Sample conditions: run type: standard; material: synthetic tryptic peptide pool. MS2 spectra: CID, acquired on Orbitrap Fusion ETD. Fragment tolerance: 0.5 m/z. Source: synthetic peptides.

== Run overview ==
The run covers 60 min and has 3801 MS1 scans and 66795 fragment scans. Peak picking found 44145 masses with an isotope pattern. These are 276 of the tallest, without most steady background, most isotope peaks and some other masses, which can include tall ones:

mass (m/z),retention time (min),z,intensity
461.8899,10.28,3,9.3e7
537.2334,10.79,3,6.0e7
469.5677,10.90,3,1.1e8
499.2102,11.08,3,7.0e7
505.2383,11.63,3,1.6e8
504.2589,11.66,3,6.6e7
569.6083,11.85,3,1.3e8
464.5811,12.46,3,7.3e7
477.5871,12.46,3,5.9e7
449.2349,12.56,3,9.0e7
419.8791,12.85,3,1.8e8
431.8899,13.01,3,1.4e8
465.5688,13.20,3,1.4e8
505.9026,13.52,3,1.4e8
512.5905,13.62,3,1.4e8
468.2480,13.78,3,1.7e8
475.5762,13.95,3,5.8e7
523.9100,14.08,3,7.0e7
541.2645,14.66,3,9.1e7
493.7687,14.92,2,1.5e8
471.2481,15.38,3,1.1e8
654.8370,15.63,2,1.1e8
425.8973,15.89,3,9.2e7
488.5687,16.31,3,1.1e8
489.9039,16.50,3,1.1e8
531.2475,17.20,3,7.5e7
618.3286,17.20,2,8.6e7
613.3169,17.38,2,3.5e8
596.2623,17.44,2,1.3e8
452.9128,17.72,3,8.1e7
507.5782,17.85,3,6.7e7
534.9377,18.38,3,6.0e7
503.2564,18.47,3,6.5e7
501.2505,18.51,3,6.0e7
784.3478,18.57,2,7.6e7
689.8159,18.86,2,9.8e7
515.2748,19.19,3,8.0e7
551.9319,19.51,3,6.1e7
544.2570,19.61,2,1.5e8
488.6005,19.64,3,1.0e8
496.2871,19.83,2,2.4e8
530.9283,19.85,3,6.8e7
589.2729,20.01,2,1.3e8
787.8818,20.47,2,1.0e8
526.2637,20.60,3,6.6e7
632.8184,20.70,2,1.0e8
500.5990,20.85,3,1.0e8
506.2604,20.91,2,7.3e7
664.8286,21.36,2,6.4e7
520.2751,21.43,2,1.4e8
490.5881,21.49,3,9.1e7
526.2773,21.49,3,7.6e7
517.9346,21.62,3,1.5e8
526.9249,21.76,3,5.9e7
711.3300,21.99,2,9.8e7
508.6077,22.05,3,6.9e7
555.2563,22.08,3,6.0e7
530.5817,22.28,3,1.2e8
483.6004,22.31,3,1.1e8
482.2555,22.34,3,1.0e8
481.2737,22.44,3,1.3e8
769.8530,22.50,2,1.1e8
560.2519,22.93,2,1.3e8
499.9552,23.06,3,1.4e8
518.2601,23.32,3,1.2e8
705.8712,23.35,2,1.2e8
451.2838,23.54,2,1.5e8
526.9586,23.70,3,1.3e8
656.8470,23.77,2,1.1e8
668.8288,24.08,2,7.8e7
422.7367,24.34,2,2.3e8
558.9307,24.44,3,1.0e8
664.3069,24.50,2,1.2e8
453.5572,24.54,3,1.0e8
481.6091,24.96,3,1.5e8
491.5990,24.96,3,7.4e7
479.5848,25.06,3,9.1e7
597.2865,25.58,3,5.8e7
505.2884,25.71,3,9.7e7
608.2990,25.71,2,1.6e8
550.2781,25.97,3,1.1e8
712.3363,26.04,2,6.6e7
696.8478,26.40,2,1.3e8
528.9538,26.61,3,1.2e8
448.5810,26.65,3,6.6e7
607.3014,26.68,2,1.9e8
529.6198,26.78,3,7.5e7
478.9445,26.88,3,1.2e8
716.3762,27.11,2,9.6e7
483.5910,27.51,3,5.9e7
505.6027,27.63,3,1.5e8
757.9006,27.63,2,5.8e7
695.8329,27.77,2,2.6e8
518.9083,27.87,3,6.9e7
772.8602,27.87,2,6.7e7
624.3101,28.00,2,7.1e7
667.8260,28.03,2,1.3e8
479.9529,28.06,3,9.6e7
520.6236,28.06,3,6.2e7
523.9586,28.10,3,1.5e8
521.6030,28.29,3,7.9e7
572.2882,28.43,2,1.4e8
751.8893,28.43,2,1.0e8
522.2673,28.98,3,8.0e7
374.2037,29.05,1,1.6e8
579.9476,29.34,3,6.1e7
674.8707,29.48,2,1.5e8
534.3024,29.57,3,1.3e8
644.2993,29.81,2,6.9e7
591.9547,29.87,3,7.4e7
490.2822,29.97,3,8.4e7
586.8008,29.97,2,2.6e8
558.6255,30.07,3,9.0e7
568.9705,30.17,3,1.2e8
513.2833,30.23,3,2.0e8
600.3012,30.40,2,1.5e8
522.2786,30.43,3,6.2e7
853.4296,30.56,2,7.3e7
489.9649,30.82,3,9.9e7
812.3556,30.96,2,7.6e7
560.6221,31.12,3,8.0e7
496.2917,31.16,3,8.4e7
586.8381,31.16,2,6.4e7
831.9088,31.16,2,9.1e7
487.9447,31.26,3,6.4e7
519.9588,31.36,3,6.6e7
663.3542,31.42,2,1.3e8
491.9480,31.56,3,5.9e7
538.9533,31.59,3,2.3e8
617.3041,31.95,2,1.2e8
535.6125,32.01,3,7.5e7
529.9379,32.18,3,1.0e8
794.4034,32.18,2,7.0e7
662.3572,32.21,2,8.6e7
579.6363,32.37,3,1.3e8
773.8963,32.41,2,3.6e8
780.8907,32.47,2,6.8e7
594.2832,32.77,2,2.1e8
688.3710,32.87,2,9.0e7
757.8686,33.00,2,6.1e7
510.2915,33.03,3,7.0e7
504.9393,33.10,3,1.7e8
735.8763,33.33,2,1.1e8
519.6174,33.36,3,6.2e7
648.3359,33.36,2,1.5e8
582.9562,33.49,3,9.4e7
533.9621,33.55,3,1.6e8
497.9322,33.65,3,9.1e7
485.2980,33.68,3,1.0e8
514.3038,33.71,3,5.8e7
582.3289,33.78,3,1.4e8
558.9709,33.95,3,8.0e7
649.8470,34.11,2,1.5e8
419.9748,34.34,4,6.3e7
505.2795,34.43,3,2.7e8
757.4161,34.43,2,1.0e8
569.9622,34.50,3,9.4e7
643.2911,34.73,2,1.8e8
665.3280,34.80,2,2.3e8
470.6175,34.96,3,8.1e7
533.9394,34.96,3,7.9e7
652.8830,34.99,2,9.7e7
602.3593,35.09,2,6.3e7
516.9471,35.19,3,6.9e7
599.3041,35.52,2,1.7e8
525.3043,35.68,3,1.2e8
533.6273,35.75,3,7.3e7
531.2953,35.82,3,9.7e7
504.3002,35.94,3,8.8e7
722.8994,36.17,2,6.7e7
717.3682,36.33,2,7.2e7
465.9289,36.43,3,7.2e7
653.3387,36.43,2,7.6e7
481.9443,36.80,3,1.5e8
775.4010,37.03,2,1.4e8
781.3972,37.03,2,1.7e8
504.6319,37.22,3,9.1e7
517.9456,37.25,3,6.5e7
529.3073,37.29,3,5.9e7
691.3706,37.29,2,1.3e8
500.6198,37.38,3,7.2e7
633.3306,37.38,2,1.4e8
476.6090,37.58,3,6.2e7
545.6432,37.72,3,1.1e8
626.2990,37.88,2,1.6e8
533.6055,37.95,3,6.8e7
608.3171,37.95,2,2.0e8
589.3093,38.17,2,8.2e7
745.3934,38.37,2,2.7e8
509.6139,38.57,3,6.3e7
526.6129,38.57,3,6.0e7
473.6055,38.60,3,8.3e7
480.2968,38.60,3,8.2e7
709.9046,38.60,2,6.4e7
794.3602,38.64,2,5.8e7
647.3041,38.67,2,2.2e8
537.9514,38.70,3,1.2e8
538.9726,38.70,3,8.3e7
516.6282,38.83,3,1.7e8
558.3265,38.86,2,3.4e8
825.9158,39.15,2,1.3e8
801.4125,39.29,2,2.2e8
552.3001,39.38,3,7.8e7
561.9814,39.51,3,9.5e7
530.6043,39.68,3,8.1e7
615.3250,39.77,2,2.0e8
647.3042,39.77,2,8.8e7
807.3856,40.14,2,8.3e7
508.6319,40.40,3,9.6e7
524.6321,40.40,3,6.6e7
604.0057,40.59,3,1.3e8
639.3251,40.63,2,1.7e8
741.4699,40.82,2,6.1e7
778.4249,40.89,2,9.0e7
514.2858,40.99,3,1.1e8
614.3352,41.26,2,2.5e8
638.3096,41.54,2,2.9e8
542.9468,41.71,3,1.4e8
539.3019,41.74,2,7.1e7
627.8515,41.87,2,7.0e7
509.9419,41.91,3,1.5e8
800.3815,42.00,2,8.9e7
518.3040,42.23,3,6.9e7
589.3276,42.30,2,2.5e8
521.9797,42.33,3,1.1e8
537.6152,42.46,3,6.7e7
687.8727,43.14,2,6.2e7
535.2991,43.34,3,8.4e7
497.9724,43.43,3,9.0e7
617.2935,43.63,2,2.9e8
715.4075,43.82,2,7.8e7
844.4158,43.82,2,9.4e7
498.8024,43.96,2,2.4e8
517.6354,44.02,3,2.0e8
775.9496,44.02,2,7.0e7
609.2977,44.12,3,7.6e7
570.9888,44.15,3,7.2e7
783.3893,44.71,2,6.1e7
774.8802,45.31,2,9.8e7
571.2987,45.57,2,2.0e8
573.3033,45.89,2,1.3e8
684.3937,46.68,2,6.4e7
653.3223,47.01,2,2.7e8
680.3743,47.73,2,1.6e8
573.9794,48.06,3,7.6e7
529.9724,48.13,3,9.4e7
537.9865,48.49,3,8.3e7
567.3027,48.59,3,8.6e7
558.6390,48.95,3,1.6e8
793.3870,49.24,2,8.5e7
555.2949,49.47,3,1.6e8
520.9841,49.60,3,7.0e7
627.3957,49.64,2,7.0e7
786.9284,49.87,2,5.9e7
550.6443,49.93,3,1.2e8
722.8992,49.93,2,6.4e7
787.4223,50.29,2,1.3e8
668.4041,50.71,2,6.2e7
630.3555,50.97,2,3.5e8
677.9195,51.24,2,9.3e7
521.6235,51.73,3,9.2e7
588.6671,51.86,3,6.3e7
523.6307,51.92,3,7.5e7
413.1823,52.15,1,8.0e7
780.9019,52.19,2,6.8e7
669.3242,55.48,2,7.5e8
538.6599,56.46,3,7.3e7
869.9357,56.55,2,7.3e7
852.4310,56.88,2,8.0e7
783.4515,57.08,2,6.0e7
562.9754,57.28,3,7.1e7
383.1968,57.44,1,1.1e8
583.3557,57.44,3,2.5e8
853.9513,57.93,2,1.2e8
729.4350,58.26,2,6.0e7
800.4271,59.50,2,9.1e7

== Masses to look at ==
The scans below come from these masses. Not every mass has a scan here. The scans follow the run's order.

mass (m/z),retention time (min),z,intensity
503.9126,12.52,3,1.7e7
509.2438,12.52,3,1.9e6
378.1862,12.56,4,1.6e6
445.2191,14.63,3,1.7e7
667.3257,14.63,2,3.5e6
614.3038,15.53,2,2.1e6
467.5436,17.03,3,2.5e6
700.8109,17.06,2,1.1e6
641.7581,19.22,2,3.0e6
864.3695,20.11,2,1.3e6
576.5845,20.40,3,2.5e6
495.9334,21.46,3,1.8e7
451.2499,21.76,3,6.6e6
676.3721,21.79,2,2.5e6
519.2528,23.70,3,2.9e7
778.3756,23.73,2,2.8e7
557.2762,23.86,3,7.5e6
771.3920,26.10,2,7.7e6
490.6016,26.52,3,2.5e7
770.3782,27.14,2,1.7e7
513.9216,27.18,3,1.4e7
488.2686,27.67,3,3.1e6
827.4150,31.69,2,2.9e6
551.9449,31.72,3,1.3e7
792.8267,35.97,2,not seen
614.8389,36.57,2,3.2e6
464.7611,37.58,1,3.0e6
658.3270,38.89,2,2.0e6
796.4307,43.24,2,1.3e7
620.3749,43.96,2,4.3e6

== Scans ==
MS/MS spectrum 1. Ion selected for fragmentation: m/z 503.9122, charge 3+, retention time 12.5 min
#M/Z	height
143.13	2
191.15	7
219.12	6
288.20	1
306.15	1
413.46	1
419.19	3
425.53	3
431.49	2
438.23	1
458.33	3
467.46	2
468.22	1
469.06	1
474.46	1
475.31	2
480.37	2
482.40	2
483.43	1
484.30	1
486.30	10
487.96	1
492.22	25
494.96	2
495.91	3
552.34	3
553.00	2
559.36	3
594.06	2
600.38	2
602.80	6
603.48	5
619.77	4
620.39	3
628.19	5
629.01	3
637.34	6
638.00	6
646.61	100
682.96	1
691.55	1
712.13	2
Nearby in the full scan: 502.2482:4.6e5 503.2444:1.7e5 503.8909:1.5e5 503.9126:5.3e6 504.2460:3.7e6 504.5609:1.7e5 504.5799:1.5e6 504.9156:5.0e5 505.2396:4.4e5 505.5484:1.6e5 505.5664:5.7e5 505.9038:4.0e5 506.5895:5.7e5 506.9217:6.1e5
Peak identities: 458.33 -> y4; 559.36 -> y5 +T; 495.91 -> y9^2; 552.34 -> y10^2 +L; 602.80 -> y11^2 +T; 712.13 -> y13^2 +MS; 219.12 -> b2 +SM; 191.15 -> a2; 492.22 -> a5; 646.61 -> y12^2 or y6
Sequence: SMSTLDKTSTSSHK
Est. probability: 99%

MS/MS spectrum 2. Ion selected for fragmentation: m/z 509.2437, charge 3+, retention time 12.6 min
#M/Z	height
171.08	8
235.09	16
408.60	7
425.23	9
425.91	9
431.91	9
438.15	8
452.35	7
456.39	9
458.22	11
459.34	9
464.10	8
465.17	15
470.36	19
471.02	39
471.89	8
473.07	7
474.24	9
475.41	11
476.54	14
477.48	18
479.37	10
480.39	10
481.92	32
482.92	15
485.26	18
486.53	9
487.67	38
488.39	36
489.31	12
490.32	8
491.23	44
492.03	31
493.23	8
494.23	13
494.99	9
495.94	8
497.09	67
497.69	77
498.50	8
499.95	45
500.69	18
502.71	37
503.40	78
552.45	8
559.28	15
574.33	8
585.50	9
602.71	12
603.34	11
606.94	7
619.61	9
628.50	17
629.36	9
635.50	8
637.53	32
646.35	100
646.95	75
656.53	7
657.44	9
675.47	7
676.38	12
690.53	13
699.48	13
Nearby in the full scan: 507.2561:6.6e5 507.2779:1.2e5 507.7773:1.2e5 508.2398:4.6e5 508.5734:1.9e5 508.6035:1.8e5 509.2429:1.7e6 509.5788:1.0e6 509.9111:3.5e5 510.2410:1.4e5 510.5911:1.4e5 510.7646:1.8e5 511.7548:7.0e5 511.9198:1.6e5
Relative to scan 1, this peptide measures about 15.99 Da heavier. Recurring here: that scan's y4, y5 and y10^2. Moved by the same mass: that scan's b2 to 235.09.
Peak identities: 458.22 -> y4; 559.28 -> y5 +T; 646.35 -> y6 +S; 438.15 -> y8^2 +KT; 552.45 -> y10^2 +LD; 235.09 -> b2 +SM[Oxidation]; 690.53 -> b13^2; 503.40 -> precursor-H2O^3
Sequence: SM[Oxidation]STLDKTSTSSHK
Est. probability: 99%

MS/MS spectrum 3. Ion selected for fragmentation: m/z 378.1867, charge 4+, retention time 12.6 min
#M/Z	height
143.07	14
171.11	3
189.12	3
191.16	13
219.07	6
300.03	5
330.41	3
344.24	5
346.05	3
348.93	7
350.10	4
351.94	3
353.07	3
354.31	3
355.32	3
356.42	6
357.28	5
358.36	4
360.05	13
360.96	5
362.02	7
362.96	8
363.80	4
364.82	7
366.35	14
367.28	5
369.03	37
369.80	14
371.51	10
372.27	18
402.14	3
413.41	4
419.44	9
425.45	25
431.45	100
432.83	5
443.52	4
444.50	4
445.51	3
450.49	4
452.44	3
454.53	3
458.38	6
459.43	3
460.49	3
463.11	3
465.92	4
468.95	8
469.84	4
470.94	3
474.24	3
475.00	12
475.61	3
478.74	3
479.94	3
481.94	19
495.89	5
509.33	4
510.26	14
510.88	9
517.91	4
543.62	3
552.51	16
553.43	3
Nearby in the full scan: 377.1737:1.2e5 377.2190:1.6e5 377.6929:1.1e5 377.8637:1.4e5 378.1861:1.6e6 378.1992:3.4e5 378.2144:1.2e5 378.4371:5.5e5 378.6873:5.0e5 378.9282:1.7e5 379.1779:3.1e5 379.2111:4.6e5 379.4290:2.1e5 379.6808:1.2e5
Peak identities: 371.51 -> y3 +SHK; 458.38 -> y4 +S; 552.51 -> y10^2; 431.45 -> y12^3 +ST; 191.16 -> a2
Sequence: SMSTLDKTSTSSHK
Est. probability: 98%

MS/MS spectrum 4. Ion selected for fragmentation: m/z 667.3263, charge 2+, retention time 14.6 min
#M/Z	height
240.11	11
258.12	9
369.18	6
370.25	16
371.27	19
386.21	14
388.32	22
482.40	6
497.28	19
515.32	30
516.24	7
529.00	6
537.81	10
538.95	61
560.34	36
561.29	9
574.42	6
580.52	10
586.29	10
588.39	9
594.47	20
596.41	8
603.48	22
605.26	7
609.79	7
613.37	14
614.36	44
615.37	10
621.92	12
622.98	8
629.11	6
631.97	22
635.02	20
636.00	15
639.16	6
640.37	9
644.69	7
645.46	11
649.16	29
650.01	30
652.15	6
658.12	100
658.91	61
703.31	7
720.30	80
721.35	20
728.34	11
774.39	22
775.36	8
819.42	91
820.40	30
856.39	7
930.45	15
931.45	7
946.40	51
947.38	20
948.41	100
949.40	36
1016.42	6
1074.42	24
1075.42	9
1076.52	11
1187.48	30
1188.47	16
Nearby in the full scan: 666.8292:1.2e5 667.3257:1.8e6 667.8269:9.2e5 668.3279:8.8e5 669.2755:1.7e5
Peak identities: 388.32 -> y3 +QIK; 560.34 -> y5 +GD; 720.30 -> y6 +C[Carbamidomethyl]; 819.42 -> y7 +V; 948.41 -> y8 +E; 1076.52 -> y9 +K; 538.95 -> y9^2; 603.48 -> y10^2 +E; 631.97 -> y11^2 +G; 258.12 -> b3 +AGE; 386.21 -> b4 +K; 515.32 -> b5 +E; 614.36 -> b6 +V; 774.39 -> b7 +C[Carbamidomethyl]; 946.40 -> b9 +GD; 1074.42 -> b10 +Q; 537.81 -> b10^2; 1187.48 -> b11 +I; 370.25 -> y3-H2O; 371.27 -> y3-NH3; 703.31 -> y6-NH3; 930.45 -> y8-H2O; 240.11 -> b3-H2O; 369.18 -> b4-NH3; 497.28 -> b5-H2O; 596.41 -> b6-H2O; 586.29 -> a6; 594.47 -> b11^2 or y10-H2O^2; 658.12 -> precursor-H2O^2; 516.24 -> b5 M+1; 561.29 -> y5 M+1; 615.37 -> b6 M+1; 721.35 -> y6 M+1; 775.36 -> b7 M+1; 820.40 -> y7 M+1; 947.38 -> b9 M+1; 949.40 -> y8 M+1; 1075.42 -> b10 M+1; 1188.47 -> b11 M+1
Sequence: AGEKEVC[Carbamidomethyl]GDQIK
Est. probability: 99%

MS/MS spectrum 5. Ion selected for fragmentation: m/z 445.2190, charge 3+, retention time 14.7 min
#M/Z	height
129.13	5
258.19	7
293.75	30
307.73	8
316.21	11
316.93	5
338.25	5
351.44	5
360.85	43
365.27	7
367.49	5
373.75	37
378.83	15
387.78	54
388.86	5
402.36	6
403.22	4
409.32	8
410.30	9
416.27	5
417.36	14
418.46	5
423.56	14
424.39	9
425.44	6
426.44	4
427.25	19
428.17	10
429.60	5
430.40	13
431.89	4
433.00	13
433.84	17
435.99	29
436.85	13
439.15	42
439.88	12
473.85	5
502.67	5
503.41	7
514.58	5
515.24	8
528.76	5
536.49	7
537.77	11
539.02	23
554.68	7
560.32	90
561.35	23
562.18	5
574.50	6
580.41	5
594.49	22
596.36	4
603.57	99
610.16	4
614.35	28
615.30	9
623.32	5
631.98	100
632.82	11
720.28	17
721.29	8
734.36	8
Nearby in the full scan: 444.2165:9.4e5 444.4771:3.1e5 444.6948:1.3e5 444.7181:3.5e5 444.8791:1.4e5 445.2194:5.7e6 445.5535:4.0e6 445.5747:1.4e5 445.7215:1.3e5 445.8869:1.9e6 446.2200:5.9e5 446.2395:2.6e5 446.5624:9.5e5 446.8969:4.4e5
Same neutral mass as scan 4, at another charge and at about the same time. The peaks in common include scan 4's b5, b6, b10^2, y5, y6, y9^2, y10^2 and y11^2.
Peak identities: 503.41 -> y4; 560.32 -> y5 +G; 720.28 -> y6 +C[Carbamidomethyl]; 360.85 -> y6^2; 410.30 -> y7^2 +V; 539.02 -> y9^2 +KE; 603.57 -> y10^2 +E; 631.98 -> y11^2 +G; 515.24 -> b5; 614.35 -> b6 +V; 307.73 -> b6^2; 387.78 -> b7^2 +C[Carbamidomethyl]; 473.85 -> b9^2 +GD; 537.77 -> b10^2 +Q; 378.83 -> b7-H2O^2; 594.49 -> b11^2 or y10-H2O^2; 439.15 -> precursor-H2O^3; 561.35 -> y5 M+1; 615.30 -> b6 M+1; 721.29 -> y6 M+1
Sequence: AGEKEVC[Carbamidomethyl]GDQIK
Est. probability: 99%

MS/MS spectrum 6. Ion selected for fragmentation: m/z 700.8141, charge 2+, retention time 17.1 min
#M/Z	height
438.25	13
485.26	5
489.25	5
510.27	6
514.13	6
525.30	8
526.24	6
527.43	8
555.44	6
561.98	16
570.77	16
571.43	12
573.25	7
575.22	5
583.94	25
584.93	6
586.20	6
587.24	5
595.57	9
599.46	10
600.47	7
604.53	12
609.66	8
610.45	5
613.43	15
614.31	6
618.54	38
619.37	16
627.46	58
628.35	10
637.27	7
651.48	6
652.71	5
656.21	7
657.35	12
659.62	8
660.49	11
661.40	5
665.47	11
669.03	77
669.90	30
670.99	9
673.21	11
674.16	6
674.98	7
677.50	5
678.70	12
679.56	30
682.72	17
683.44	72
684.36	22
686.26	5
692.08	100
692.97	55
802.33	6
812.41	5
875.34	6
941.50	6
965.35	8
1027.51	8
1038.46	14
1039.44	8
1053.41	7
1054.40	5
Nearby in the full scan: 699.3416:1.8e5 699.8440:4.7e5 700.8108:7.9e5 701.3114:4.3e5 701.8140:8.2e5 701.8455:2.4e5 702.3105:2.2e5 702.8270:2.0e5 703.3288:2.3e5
Peak identities: 485.26 -> y4; 599.46 -> y5 +N; 875.34 -> y7 +M[Oxidation]E; 438.25 -> y7^2; 1038.46 -> y8 +Y; 583.94 -> y9^2 +K; 673.21 -> b5; 802.33 -> b6 +E; 1053.41 -> b8 +NH; 627.46 -> b10^2 +SI; 656.21 -> b5-NH3; 692.08 -> precursor-H2O^2; 674.16 -> b5 M+1; 1039.44 -> y8 M+1; 1054.40 -> b8 M+1
Sequence: YAKYM[Oxidation]ENHSIE
Est. probability: 99%

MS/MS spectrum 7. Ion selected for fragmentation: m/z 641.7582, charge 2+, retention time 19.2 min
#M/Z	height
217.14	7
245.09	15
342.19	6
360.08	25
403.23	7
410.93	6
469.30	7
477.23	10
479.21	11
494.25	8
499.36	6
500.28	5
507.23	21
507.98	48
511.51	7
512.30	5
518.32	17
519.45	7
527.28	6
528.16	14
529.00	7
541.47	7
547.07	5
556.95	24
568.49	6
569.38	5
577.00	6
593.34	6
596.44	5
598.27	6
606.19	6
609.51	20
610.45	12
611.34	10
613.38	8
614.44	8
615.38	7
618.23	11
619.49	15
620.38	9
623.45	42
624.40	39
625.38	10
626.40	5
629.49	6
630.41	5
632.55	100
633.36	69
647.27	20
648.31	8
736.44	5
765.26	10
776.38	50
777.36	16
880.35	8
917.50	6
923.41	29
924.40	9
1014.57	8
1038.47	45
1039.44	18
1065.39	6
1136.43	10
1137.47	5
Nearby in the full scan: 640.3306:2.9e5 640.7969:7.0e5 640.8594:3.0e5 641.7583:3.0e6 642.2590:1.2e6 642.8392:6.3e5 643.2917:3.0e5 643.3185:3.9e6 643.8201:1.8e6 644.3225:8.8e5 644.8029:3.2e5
Peak identities: 403.23 -> y4; 518.32 -> y5 +D; 647.27 -> y6 +E; 776.38 -> y7 +E; 923.41 -> y8 +F; 1038.47 -> y9 +D; 245.09 -> b2 +DE; 360.08 -> b3 +D; 507.23 -> b4 +F; 765.26 -> b6 +EE; 880.35 -> b7 +D; 1065.39 -> b9 +NA; 1136.43 -> b10 +A; 342.19 -> b3-H2O; 618.23 -> b5-H2O; 217.14 -> a2; 479.21 -> a4; 632.55 -> precursor-H2O^2; 519.45 -> y5 M+1; 648.31 -> y6 M+1; 777.36 -> y7 M+1; 924.40 -> y8 M+1; 1039.44 -> y9 M+1; 1137.47 -> b10 M+1
Sequence: DEDFEEDNAAK
Est. probability: 99%

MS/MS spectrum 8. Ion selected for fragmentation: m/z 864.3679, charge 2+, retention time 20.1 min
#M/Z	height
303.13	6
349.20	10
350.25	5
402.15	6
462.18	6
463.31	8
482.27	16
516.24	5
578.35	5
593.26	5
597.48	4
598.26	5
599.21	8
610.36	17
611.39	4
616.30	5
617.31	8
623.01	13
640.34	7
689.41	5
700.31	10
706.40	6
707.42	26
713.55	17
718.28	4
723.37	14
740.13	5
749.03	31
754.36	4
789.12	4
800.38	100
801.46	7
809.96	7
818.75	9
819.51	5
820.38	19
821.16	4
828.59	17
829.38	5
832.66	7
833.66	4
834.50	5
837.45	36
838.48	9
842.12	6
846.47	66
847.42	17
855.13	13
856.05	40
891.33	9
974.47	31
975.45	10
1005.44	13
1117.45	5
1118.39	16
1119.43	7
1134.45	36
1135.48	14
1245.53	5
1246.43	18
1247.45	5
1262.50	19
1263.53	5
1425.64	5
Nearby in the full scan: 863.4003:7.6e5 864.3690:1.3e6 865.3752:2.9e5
Peak identities: 482.27 -> y4; 610.36 -> y5 +Q; 723.37 -> y6 +L; 837.45 -> y7 +N; 974.47 -> y8 +H; 1134.45 -> y9 +C[Carbamidomethyl]; 1262.50 -> y10 +Q; 1425.64 -> y11 +Y; 713.55 -> y11^2; 749.03 -> y12^2 +A; 303.13 -> b3 +AC[Carbamidomethyl]A; 754.36 -> b6 +YQC[Carbamidomethyl]; 891.33 -> b7 +H; 1005.44 -> b8 +N; 1118.39 -> b9 +L; 1246.43 -> b10 +Q; 593.26 -> y5-NH3; 706.40 -> y6-NH3; 1117.45 -> y9-NH3; 1245.53 -> y10-NH3; 623.01 -> y10-H2O^2; 855.13 -> precursor-H2O^2; 611.39 -> y5 M+1; 838.48 -> y7 M+1; 975.45 -> y8 M+1; 1119.43 -> b9 M+1; 1135.48 -> y9 M+1; 1247.45 -> b10 M+1; 1263.53 -> y10 M+1
Sequence: AC[Carbamidomethyl]AYQC[Carbamidomethyl]HNLQGSYR
Est. probability: 90%

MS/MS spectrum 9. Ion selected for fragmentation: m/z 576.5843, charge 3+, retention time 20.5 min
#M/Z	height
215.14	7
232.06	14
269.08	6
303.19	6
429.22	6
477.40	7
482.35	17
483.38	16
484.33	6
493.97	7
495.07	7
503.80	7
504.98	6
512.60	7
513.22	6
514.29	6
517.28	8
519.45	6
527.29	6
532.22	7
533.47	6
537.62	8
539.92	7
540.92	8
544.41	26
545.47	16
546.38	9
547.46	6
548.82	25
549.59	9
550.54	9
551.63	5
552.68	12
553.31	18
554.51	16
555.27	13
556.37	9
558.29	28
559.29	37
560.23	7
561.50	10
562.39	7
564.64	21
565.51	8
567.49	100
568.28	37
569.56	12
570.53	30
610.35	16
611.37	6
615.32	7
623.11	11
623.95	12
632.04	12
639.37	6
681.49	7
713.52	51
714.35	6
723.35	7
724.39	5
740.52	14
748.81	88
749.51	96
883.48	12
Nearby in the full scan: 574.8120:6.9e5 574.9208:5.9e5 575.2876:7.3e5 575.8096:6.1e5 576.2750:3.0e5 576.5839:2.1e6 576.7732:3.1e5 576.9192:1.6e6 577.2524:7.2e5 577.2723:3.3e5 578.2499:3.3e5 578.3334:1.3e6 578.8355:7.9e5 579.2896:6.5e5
The same neutral mass as scan 8, in a different charge state and at about the same time. Recurring here: scan 8's b3, y4, y5, y6, y11^2 and y12^2.
Peak identities: 482.35 -> y4; 610.35 -> y5 +Q; 723.35 -> y6 +L; 567.49 -> y9^2 +C[Carbamidomethyl]HN; 632.04 -> y10^2 +Q; 713.52 -> y11^2 +Y; 748.81 -> y12^2 +A; 553.31 -> y13^3 +C[Carbamidomethyl]; 232.06 -> b2 +AC[Carbamidomethyl]; 303.19 -> b3 +A; 623.95 -> b10^2; 570.53 -> precursor-H2O^3; 611.37 -> y5 M+1
Sequence: AC[Carbamidomethyl]AYQC[Carbamidomethyl]HNLQGSYR
Est. probability: 99%

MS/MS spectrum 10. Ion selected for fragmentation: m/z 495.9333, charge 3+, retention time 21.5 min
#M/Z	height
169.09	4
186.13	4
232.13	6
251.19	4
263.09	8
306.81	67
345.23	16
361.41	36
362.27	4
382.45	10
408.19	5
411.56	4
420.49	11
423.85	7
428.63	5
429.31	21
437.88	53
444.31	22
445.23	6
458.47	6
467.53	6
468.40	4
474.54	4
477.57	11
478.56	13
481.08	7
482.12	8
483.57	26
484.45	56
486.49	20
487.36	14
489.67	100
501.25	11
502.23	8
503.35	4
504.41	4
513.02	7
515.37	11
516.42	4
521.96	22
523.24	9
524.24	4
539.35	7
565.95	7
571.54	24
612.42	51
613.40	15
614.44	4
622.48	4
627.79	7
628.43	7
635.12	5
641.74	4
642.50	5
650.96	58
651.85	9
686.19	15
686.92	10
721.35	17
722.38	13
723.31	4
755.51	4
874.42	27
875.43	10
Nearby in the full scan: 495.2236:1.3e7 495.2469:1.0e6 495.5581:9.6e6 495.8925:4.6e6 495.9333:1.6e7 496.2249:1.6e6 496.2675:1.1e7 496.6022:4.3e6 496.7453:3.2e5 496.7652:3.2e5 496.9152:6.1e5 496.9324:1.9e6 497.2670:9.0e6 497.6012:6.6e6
Peak identities: 232.13 -> y2 +GR; 345.23 -> y3 +I; 444.31 -> y4 +V; 515.37 -> y5 +A; 612.42 -> y6 +P; 306.81 -> y6^2; 565.95 -> y10^2; 622.48 -> y11^2 +I; 650.96 -> y12^2 +G; 186.13 -> b2 +GQ; 874.42 -> b8; 437.88 -> b8^2; 486.49 -> b9^2 +P; 521.96 -> b10^2 +A; 571.54 -> b11^2 +V; 627.79 -> b12^2 +I; 169.09 -> b2-NH3; 445.23 -> y4 M+1; 516.42 -> y5 M+1; 613.40 -> y6 M+1; 875.43 -> b8 M+1
Sequence: GQGIM[Oxidation]NKEPAVIGR
Est. probability: 99%

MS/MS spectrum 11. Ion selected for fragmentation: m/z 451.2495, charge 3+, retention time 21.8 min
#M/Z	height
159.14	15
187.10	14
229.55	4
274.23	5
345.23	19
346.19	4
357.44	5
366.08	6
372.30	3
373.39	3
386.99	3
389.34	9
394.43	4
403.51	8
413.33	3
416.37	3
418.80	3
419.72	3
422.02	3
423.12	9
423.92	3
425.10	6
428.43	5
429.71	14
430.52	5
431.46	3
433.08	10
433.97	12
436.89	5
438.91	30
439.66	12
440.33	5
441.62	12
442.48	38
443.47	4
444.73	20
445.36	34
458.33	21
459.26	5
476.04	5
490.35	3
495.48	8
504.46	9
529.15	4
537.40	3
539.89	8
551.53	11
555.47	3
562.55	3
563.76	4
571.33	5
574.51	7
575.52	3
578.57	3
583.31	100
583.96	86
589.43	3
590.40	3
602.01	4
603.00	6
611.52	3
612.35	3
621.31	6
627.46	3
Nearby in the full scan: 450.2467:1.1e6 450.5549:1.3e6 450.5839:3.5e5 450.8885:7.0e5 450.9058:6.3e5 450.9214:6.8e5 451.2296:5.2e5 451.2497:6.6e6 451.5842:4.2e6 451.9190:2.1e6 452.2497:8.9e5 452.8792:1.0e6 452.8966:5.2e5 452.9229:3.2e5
Peak identities: 345.23 -> y3 +AVR; 458.33 -> y4 +L; 621.31 -> y5 +Y; 583.31 -> y10^2; 389.34 -> y10^3; 187.10 -> b2 +SV; 504.46 -> b9^2; 438.91 -> b8-H2O^2; 159.14 -> a2; 445.36 -> precursor-H2O^3; 459.26 -> y4 M+1
Sequence: SVSQNKSYLAVR
Est. probability: 99%

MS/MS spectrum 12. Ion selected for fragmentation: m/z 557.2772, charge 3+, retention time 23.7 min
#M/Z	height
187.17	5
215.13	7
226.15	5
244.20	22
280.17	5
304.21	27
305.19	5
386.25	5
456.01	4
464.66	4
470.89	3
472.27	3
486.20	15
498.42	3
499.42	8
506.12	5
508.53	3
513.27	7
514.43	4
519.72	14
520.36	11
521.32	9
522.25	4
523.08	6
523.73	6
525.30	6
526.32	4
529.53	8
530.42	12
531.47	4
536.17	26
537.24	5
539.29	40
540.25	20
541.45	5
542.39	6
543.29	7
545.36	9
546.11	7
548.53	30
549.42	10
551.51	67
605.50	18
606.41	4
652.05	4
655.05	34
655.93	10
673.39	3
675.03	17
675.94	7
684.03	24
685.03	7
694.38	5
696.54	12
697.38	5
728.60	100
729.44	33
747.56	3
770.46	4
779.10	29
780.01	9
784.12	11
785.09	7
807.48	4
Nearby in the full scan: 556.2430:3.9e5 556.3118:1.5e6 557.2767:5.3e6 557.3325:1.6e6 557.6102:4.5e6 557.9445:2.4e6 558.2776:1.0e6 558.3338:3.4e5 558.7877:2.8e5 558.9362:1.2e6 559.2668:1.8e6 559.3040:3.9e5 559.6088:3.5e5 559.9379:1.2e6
Peak identities: 304.21 -> y2 +ER; 694.38 -> y5 +KM[Oxidation]D; 499.42 -> y8^2 +SSE; 605.50 -> y10^2 +VL; 655.05 -> y11^2 +V; 728.60 -> y12^2 +M[Oxidation]; 486.20 -> y12^3; 779.10 -> y13^2 +T; 519.72 -> y13^3; 215.13 -> b2 +LT; 673.39 -> b6; 684.03 -> b12^2; 675.03 -> b12-H2O^2; 187.17 -> a2; 551.51 -> precursor-H2O^3
Sequence: LTM[Oxidation]VVLSSEKM[Oxidation]DER
Est. probability: 99%

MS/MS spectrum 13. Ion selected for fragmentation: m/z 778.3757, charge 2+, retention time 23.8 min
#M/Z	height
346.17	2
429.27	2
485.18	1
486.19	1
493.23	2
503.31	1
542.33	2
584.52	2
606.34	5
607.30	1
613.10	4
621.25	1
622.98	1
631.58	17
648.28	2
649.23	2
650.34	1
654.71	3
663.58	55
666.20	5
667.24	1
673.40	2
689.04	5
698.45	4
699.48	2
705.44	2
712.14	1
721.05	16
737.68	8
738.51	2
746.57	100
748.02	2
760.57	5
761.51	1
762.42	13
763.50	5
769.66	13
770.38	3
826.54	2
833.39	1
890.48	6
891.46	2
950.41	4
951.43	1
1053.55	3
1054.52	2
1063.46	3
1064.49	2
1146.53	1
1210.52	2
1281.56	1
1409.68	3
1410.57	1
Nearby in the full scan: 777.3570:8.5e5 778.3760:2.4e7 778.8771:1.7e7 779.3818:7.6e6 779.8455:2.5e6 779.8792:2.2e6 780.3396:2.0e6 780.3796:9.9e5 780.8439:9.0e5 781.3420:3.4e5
Peak identities: 346.17 -> y3 +AQK; 493.23 -> y4 +M[Oxidation]; 606.34 -> y5 +L; 762.42 -> y7 +GV; 890.48 -> y8 +K; 1053.55 -> y9 +Y; 613.10 -> y11^2 +GN; 663.58 -> y12^2 +T; 721.05 -> y13^2 +D; 666.20 -> b6; 950.41 -> b9 +KGV; 1063.46 -> b10 +L; 1210.52 -> b11 +M[Oxidation]; 1281.56 -> b12 +A; 1409.68 -> b13 +Q; 649.23 -> b6-NH3; 769.66 -> precursor-H2O^2; 607.30 -> y5 M+1; 650.34 -> b6-NH3 M+1; 667.24 -> b6 M+1; 763.50 -> y7 M+1; 891.46 -> y8 M+1; 951.43 -> b9 M+1; 1054.52 -> y9 M+1; 1064.49 -> b10 M+1; 1410.57 -> b13 M+1
Sequence: DDTGNYKGVLM[Oxidation]AQK
Est. probability: 99%

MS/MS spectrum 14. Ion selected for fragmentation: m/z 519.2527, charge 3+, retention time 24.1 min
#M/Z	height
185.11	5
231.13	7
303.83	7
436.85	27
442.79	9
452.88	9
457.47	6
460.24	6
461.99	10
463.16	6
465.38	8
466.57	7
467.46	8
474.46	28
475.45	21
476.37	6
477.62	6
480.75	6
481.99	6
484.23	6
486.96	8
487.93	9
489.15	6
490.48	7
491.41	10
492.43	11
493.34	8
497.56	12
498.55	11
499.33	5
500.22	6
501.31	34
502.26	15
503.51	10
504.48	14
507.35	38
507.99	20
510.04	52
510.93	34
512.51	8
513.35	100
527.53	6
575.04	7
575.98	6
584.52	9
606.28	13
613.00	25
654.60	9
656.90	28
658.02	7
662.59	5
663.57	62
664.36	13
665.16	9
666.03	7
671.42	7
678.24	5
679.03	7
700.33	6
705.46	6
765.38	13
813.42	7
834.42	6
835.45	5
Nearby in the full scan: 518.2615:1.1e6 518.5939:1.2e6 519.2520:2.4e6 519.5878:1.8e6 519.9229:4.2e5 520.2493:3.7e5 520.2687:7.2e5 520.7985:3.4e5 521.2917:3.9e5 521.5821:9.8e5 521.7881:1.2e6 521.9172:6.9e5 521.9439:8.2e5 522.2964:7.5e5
Same neutral mass as scan 13, in a different charge state and at about the same time. Recurring here: scan 13's y5, y11^2 and y12^2.
Peak identities: 606.28 -> y5; 527.53 -> y9^2; 584.52 -> y10^2 +N; 613.00 -> y11^2 +G; 663.57 -> y12^2 +T; 442.79 -> y12^3; 231.13 -> b2 +DD; 513.35 -> precursor-H2O^3
Sequence: DDTGNYKGVLM[Oxidation]AQK
Est. probability: 99%

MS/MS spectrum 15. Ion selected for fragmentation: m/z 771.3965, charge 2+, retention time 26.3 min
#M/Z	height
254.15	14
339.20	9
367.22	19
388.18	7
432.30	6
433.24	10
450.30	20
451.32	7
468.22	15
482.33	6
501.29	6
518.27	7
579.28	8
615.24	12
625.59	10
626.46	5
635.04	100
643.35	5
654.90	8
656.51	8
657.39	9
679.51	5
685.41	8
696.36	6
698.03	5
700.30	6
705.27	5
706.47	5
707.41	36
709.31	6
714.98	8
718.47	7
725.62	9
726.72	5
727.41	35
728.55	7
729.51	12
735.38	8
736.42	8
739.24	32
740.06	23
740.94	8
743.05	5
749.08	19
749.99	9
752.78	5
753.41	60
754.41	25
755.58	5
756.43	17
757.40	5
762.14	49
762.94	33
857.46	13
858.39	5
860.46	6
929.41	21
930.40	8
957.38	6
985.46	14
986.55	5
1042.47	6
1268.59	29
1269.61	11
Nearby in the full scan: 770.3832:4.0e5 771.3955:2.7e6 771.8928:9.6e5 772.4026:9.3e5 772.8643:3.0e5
Peak identities: 432.30 -> y3 +QRE; 756.43 -> y6 +PQV; 857.46 -> y7 +T; 985.46 -> y8 +Q; 1268.59 -> y11 +PSV; 635.04 -> y11^2; 714.98 -> y12^2 +C[Carbamidomethyl]; 685.41 -> b6; 657.39 -> a6; 762.14 -> precursor-H2O^2; 757.40 -> y6 M+1; 858.39 -> y7 M+1; 986.55 -> y8 M+1; 1269.61 -> y11 M+1
Sequence: LC[Carbamidomethyl]PSVQTPQVQRE
Est. probability: 90%

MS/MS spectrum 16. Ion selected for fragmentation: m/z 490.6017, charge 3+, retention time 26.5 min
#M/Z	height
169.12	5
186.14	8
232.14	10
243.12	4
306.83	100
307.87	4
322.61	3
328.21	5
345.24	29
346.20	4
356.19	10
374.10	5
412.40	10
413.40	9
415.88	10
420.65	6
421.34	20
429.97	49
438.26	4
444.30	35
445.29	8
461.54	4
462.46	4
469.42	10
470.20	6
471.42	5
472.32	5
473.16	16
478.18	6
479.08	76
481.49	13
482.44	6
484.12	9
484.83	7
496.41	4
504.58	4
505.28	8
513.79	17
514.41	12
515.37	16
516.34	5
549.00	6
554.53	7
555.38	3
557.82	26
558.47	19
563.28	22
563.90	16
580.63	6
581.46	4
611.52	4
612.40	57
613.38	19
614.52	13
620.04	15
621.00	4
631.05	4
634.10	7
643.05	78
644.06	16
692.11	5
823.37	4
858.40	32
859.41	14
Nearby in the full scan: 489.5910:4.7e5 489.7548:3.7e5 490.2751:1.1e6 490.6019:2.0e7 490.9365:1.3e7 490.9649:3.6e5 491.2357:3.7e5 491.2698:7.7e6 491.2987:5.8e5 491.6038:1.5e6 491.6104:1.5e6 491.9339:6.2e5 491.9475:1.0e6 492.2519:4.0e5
Compared with scan 10, this peptide measures about 15.99 Da lighter. Recurring here: that scan's b2, y2, y3, y4, y5, y6 and y6^2. Shifted by that mass, divided by the ion's charge: scan 10's b8 to 858.40, b8^2 to 429.97, b10^2 to 513.79, b11^2 to 563.28, b12^2 to 620.04.
Peak identities: 232.14 -> y2 +GR; 345.24 -> y3 +I; 444.30 -> y4 +V; 515.37 -> y5 +A; 612.40 -> y6 +P; 306.83 -> y6^2; 557.82 -> y10^2; 643.05 -> y12^2 +GI; 186.14 -> b2 +GQ; 243.12 -> b3 +G; 356.19 -> b4 +I; 858.40 -> b8; 429.97 -> b8^2; 513.79 -> b10^2 +PA; 563.28 -> b11^2 +V; 620.04 -> b12^2 +I; 169.12 -> b2-NH3; 469.42 -> b9-H2O^2; 445.29 -> y4 M+1; 516.34 -> y5 M+1; 613.38 -> y6 M+1; 859.41 -> b8 M+1
Sequence: GQGIMNKEPAVIGR
Est. probability: 99%

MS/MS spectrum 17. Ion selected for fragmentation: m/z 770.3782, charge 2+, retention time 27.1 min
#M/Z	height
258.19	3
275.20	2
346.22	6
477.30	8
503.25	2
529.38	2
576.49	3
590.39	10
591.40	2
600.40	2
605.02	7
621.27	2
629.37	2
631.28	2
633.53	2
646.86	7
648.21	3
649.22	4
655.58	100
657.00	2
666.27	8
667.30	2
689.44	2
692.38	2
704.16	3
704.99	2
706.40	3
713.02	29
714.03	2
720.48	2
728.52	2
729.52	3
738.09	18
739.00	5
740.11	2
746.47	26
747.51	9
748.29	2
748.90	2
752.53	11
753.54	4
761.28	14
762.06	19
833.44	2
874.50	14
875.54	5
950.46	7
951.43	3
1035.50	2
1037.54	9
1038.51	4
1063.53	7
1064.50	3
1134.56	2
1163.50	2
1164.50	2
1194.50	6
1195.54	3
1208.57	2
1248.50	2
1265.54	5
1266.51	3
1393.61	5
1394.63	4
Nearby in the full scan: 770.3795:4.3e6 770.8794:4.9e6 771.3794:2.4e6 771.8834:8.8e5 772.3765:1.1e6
Relative to scan 14, this peptide measures about 15.99 Da lighter. Shifted by that mass, divided by the ion's charge: scan 14's y5 to 590.39, y10^2 to 576.49, y11^2 to 605.02, y12^2 to 655.58.
Peak identities: 275.20 -> y2 +QK; 346.22 -> y3 +A; 477.30 -> y4 +M; 590.39 -> y5 +L; 689.44 -> y6 +V; 746.47 -> y7 +G; 874.50 -> y8 +K; 1037.54 -> y9 +Y; 576.49 -> y10^2 +N; 1208.57 -> y11 +G; 605.02 -> y11^2; 655.58 -> y12^2 +T; 713.02 -> y13^2 +D; 503.25 -> b5; 666.27 -> b6 +Y; 950.46 -> b9 +KGV; 1063.53 -> b10 +L; 1194.50 -> b11 +M; 1265.54 -> b12 +A; 1393.61 -> b13 +Q; 258.19 -> y2-NH3; 728.52 -> y7-H2O; 648.21 -> b6-H2O; 649.22 -> b6-NH3; 1035.50 -> a10; 761.28 -> precursor-H2O^2; 591.40 -> y5 M+1; 667.30 -> b6 M+1; 747.51 -> y7 M+1; 875.54 -> y8 M+1; 951.43 -> b9 M+1; 1038.51 -> y9 M+1; 1064.50 -> b10 M+1; 1195.54 -> b11 M+1; 1266.51 -> b12 M+1; 1394.63 -> b13 M+1
Sequence: DDTGNYKGVLMAQK
Est. probability: 99%

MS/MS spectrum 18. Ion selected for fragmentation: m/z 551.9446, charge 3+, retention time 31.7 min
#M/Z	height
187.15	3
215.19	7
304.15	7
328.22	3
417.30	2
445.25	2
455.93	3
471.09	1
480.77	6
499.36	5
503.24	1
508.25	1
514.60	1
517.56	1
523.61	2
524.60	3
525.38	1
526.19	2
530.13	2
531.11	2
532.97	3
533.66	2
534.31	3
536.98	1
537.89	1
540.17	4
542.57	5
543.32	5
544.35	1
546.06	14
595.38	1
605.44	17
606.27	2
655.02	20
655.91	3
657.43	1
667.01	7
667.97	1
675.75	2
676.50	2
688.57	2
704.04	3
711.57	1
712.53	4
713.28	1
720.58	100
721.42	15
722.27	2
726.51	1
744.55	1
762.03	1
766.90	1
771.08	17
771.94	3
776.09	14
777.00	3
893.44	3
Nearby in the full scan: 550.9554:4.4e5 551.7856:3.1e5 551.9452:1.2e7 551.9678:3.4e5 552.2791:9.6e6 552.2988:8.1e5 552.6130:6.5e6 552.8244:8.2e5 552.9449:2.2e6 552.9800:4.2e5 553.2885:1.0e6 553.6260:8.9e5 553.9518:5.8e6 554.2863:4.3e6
Relative to scan 12, the neutral mass is about 16.00 Da lighter. Recurring here: scan 12's b2, y2, y8^2, y10^2 and y11^2. Shifted by that mass, divided by the ion's charge: that scan's b12^2 to 675.75, y12^2 to 720.58, y13^2 to 771.08.
Peak identities: 304.15 -> y2 +ER; 455.93 -> y7^2; 499.36 -> y8^2 +S; 605.44 -> y10^2 +VL; 655.02 -> y11^2 +V; 720.58 -> y12^2 +M; 771.08 -> y13^2 +T; 215.19 -> b2 +LT; 445.25 -> b4 +MV; 675.75 -> b12^2; 328.22 -> b3-H2O; 187.15 -> a2; 546.06 -> precursor-H2O^3
Sequence: LTMVVLSSEKM[Oxidation]DER
Est. probability: 99%

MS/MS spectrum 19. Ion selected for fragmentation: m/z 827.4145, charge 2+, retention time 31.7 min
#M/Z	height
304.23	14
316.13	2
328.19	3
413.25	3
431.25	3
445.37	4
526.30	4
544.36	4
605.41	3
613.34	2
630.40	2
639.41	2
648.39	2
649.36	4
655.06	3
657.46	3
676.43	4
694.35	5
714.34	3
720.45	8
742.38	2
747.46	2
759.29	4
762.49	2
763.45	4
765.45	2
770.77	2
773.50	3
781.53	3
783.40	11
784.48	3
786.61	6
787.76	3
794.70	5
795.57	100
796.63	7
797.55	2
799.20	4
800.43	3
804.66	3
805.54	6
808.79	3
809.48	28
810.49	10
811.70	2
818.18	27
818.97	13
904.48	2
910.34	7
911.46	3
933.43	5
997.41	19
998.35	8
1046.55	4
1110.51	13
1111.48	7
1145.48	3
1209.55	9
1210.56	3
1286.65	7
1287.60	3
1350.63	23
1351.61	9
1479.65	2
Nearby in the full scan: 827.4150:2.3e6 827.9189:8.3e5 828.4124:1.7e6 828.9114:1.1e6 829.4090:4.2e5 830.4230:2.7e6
Same neutral mass as scan 18, at another charge and at about the same time. The peaks in common include that scan's b4, y2, y10^2 and y12^2.
Peak identities: 304.23 -> y2 +ER; 694.35 -> y5 +KM[Oxidation]D; 910.34 -> y7 +SE; 997.41 -> y8 +S; 1110.51 -> y9 +L; 1209.55 -> y10 +V; 605.41 -> y10^2; 720.45 -> y12^2 +MV; 445.37 -> b4; 544.36 -> b5 +V; 657.46 -> b6 +L; 1350.63 -> b12; 1479.65 -> b13 +E; 328.19 -> b3-H2O; 526.30 -> b5-H2O; 639.41 -> b6-H2O; 818.18 -> precursor-H2O^2; 911.46 -> y7 M+1; 998.35 -> y8 M+1; 1111.48 -> y9 M+1; 1210.56 -> y10 M+1; 1351.61 -> b12 M+1
Sequence: LTMVVLSSEKM[Oxidation]DER
Est. probability: 99%

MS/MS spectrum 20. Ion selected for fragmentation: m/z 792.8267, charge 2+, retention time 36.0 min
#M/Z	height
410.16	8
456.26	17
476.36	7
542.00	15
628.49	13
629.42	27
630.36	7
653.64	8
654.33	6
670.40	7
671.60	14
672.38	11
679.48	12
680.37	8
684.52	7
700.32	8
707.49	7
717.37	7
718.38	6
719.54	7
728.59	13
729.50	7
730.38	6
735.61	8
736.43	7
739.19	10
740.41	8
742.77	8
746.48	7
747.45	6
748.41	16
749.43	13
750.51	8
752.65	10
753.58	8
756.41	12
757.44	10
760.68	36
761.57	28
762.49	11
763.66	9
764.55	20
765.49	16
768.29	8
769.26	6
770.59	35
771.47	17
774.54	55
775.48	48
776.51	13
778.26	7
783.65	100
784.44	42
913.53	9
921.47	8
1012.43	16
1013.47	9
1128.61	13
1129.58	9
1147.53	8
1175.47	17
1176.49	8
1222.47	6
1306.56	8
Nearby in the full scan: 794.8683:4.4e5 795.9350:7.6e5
Peak identities: 476.36 -> y4; 768.29 -> y6 +EY; 1012.43 -> y8 +DE; 1175.47 -> y9 +Y; 1306.56 -> y10 +M; 735.61 -> y11^2 +Y; 410.16 -> b3 +DYM; 1222.47 -> b9; 670.40 -> b5-H2O; 783.65 -> precursor-H2O^2; 1013.47 -> y8 M+1; 1176.49 -> y9 M+1
Sequence: DYMYDEEYLESK
Est. probability: 85%

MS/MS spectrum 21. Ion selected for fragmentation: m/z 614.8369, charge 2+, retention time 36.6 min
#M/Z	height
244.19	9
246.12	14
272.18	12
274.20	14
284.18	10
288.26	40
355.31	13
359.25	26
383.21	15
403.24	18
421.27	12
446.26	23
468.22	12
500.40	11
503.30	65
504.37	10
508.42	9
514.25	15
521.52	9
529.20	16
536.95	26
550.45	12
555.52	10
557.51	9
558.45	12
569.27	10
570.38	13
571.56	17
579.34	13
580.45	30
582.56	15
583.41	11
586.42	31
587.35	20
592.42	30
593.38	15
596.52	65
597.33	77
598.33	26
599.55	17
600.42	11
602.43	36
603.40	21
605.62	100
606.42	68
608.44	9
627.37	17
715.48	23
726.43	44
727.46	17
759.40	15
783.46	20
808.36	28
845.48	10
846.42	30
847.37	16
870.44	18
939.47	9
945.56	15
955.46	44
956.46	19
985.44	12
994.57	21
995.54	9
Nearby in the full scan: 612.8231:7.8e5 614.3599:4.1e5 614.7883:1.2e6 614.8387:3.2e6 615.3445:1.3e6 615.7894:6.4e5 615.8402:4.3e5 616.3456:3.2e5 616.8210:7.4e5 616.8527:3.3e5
Peak identities: 272.18 -> y2 +PR; 359.25 -> y3 +S; 446.26 -> y4 +S; 503.30 -> y5 +G; 602.43 -> y6 +V; 715.48 -> y7 +L; 846.42 -> y8 +M; 945.56 -> y9 +V; 284.18 -> b3 +PSV; 383.21 -> b4 +V; 514.25 -> b5 +M; 627.37 -> b6 +L; 726.43 -> b7 +V; 783.46 -> b8 +G; 870.44 -> b9 +S; 939.47 -> b10-H2O; 355.31 -> a4; 605.62 -> precursor-H2O^2; 504.37 -> y5 M+1; 727.46 -> b7 M+1; 847.37 -> y8 M+1
Sequence: PSVVMLVGSSPR
Est. probability: 90%

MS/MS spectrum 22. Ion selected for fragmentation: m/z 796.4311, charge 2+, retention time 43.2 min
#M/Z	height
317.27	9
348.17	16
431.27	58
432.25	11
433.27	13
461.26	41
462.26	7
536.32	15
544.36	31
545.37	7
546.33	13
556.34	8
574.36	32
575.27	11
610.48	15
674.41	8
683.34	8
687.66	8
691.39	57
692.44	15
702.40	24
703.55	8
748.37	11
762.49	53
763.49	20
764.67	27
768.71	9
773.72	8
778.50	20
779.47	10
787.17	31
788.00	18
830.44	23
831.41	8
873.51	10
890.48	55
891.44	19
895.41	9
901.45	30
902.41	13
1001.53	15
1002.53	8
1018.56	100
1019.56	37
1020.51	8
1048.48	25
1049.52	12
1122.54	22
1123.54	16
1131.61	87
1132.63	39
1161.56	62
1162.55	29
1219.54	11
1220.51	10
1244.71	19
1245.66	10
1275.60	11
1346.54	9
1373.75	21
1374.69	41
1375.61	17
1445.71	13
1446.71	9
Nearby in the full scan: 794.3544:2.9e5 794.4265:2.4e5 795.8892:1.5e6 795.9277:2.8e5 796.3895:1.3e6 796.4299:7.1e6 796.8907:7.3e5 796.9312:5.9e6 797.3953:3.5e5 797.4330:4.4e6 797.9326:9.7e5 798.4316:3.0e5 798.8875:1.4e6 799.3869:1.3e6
Peak identities: 317.27 -> y3 +VAK; 431.27 -> y4 +N; 544.36 -> y5 +I; 691.39 -> y6 +F; 762.49 -> y7 +A; 890.48 -> y8 +Q; 1018.56 -> y9 +Q; 1131.61 -> y10 +I; 1244.71 -> y11 +I; 1373.75 -> y12 +E; 687.66 -> y12^2; 348.17 -> b3 +AM[Oxidation]E; 461.26 -> b4 +I; 574.36 -> b5 +I; 702.40 -> b6 +Q; 830.44 -> b7 +Q; 901.45 -> b8 +A; 1048.48 -> b9 +F; 1161.56 -> b10 +I; 1275.60 -> b11 +N; 1374.69 -> b12 +V; 1445.71 -> b13 +A; 873.51 -> y8-NH3; 1001.53 -> y9-NH3; 556.34 -> b5-H2O; 433.27 -> a4; 546.33 -> a5; 674.41 -> y6-NH3 or a6; 787.17 -> precursor-H2O^2; 432.25 -> y4 M+1; 462.26 -> b4 M+1; 545.37 -> y5 M+1; 575.27 -> b5 M+1; 692.44 -> y6 M+1; 703.55 -> b6 M+1; 763.49 -> y7 M+1; 831.41 -> b7 M+1; 891.44 -> y8 M+1; 902.41 -> b8 M+1; 1002.53 -> y9-NH3 M+1; 1019.56 -> y9 M+1; 1049.52 -> b9 M+1; 1132.63 -> y10 M+1; 1162.55 -> b10 M+1; 1245.66 -> y11 M+1; 1375.61 -> b12 M+1; 1446.71 -> b13 M+1
Sequence: AM[Oxidation]EIIQQAFINVAK
Est. probability: 99%

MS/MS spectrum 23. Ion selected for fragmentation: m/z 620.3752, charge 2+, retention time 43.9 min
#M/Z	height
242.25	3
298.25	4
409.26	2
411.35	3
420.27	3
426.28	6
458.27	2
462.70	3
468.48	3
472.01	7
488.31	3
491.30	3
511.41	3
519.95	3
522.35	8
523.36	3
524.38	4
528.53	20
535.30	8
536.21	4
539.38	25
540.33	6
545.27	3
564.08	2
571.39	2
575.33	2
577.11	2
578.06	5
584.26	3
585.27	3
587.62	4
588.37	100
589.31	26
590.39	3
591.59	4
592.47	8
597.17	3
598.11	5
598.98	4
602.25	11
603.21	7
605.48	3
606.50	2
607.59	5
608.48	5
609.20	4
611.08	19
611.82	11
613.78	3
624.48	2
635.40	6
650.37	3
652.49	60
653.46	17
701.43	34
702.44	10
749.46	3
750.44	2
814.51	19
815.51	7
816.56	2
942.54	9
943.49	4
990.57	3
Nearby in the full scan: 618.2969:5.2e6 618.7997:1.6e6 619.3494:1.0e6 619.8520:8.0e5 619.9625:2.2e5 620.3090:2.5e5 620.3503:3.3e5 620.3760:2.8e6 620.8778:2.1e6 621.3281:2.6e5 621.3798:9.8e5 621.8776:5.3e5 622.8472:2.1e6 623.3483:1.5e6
Peak identities: 420.27 -> y4; 491.30 -> y5 +A; 588.37 -> y6 +P; 701.43 -> y7 +I; 814.51 -> y8 +L; 942.54 -> y9 +Q; 528.53 -> y10^2 +L; 298.25 -> b3 +ALL; 426.28 -> b4 +Q; 539.38 -> b5 +L; 652.49 -> b6 +I; 749.46 -> b7 +P; 571.39 -> y6-NH3; 409.26 -> b4-NH3; 522.35 -> b5-NH3; 635.40 -> b6-NH3; 511.41 -> a5; 624.48 -> a6; 523.36 -> b5-NH3 M+1; 540.33 -> b5 M+1; 589.31 -> y6 M+1; 653.46 -> b6 M+1; 702.44 -> y7 M+1; 815.51 -> y8 M+1; 943.49 -> y9 M+1
Sequence: ALLQLIPASGTR
Est. probability: 99%

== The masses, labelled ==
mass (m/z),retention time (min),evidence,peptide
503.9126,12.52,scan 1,SMSTLDKTSTSSHK
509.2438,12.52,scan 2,SM[Oxidation]STLDKTSTSSHK
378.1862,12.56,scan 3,SMSTLDKTSTSSHK
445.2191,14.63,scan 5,AGEKEVC[Carbamidomethyl]GDQIK
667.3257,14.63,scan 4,AGEKEVC[Carbamidomethyl]GDQIK
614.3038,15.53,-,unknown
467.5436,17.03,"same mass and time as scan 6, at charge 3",YAKYM[Oxidation]ENHSIE
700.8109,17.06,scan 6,YAKYM[Oxidation]ENHSIE
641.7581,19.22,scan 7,DEDFEEDNAAK
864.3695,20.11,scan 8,AC[Carbamidomethyl]AYQC[Carbamidomethyl]HNLQGSYR
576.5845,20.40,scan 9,AC[Carbamidomethyl]AYQC[Carbamidomethyl]HNLQGSYR
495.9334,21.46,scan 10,GQGIM[Oxidation]NKEPAVIGR
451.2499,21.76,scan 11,SVSQNKSYLAVR
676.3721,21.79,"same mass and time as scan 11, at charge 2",SVSQNKSYLAVR
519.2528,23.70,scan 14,DDTGNYKGVLM[Oxidation]AQK
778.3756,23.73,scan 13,DDTGNYKGVLM[Oxidation]AQK
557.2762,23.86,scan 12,LTM[Oxidation]VVLSSEKM[Oxidation]DER
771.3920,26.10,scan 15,LC[Carbamidomethyl]PSVQTPQVQRE
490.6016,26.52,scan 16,GQGIMNKEPAVIGR
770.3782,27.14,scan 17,DDTGNYKGVLMAQK
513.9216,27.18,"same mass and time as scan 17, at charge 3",DDTGNYKGVLMAQK
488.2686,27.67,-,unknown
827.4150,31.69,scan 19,LTMVVLSSEKM[Oxidation]DER
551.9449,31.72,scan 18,LTMVVLSSEKM[Oxidation]DER
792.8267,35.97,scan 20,DYMYDEEYLESK
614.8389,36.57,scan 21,PSVVMLVGSSPR
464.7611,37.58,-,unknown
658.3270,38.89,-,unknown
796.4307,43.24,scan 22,AM[Oxidation]EIIQQAFINVAK
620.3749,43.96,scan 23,ALLQLIPASGTR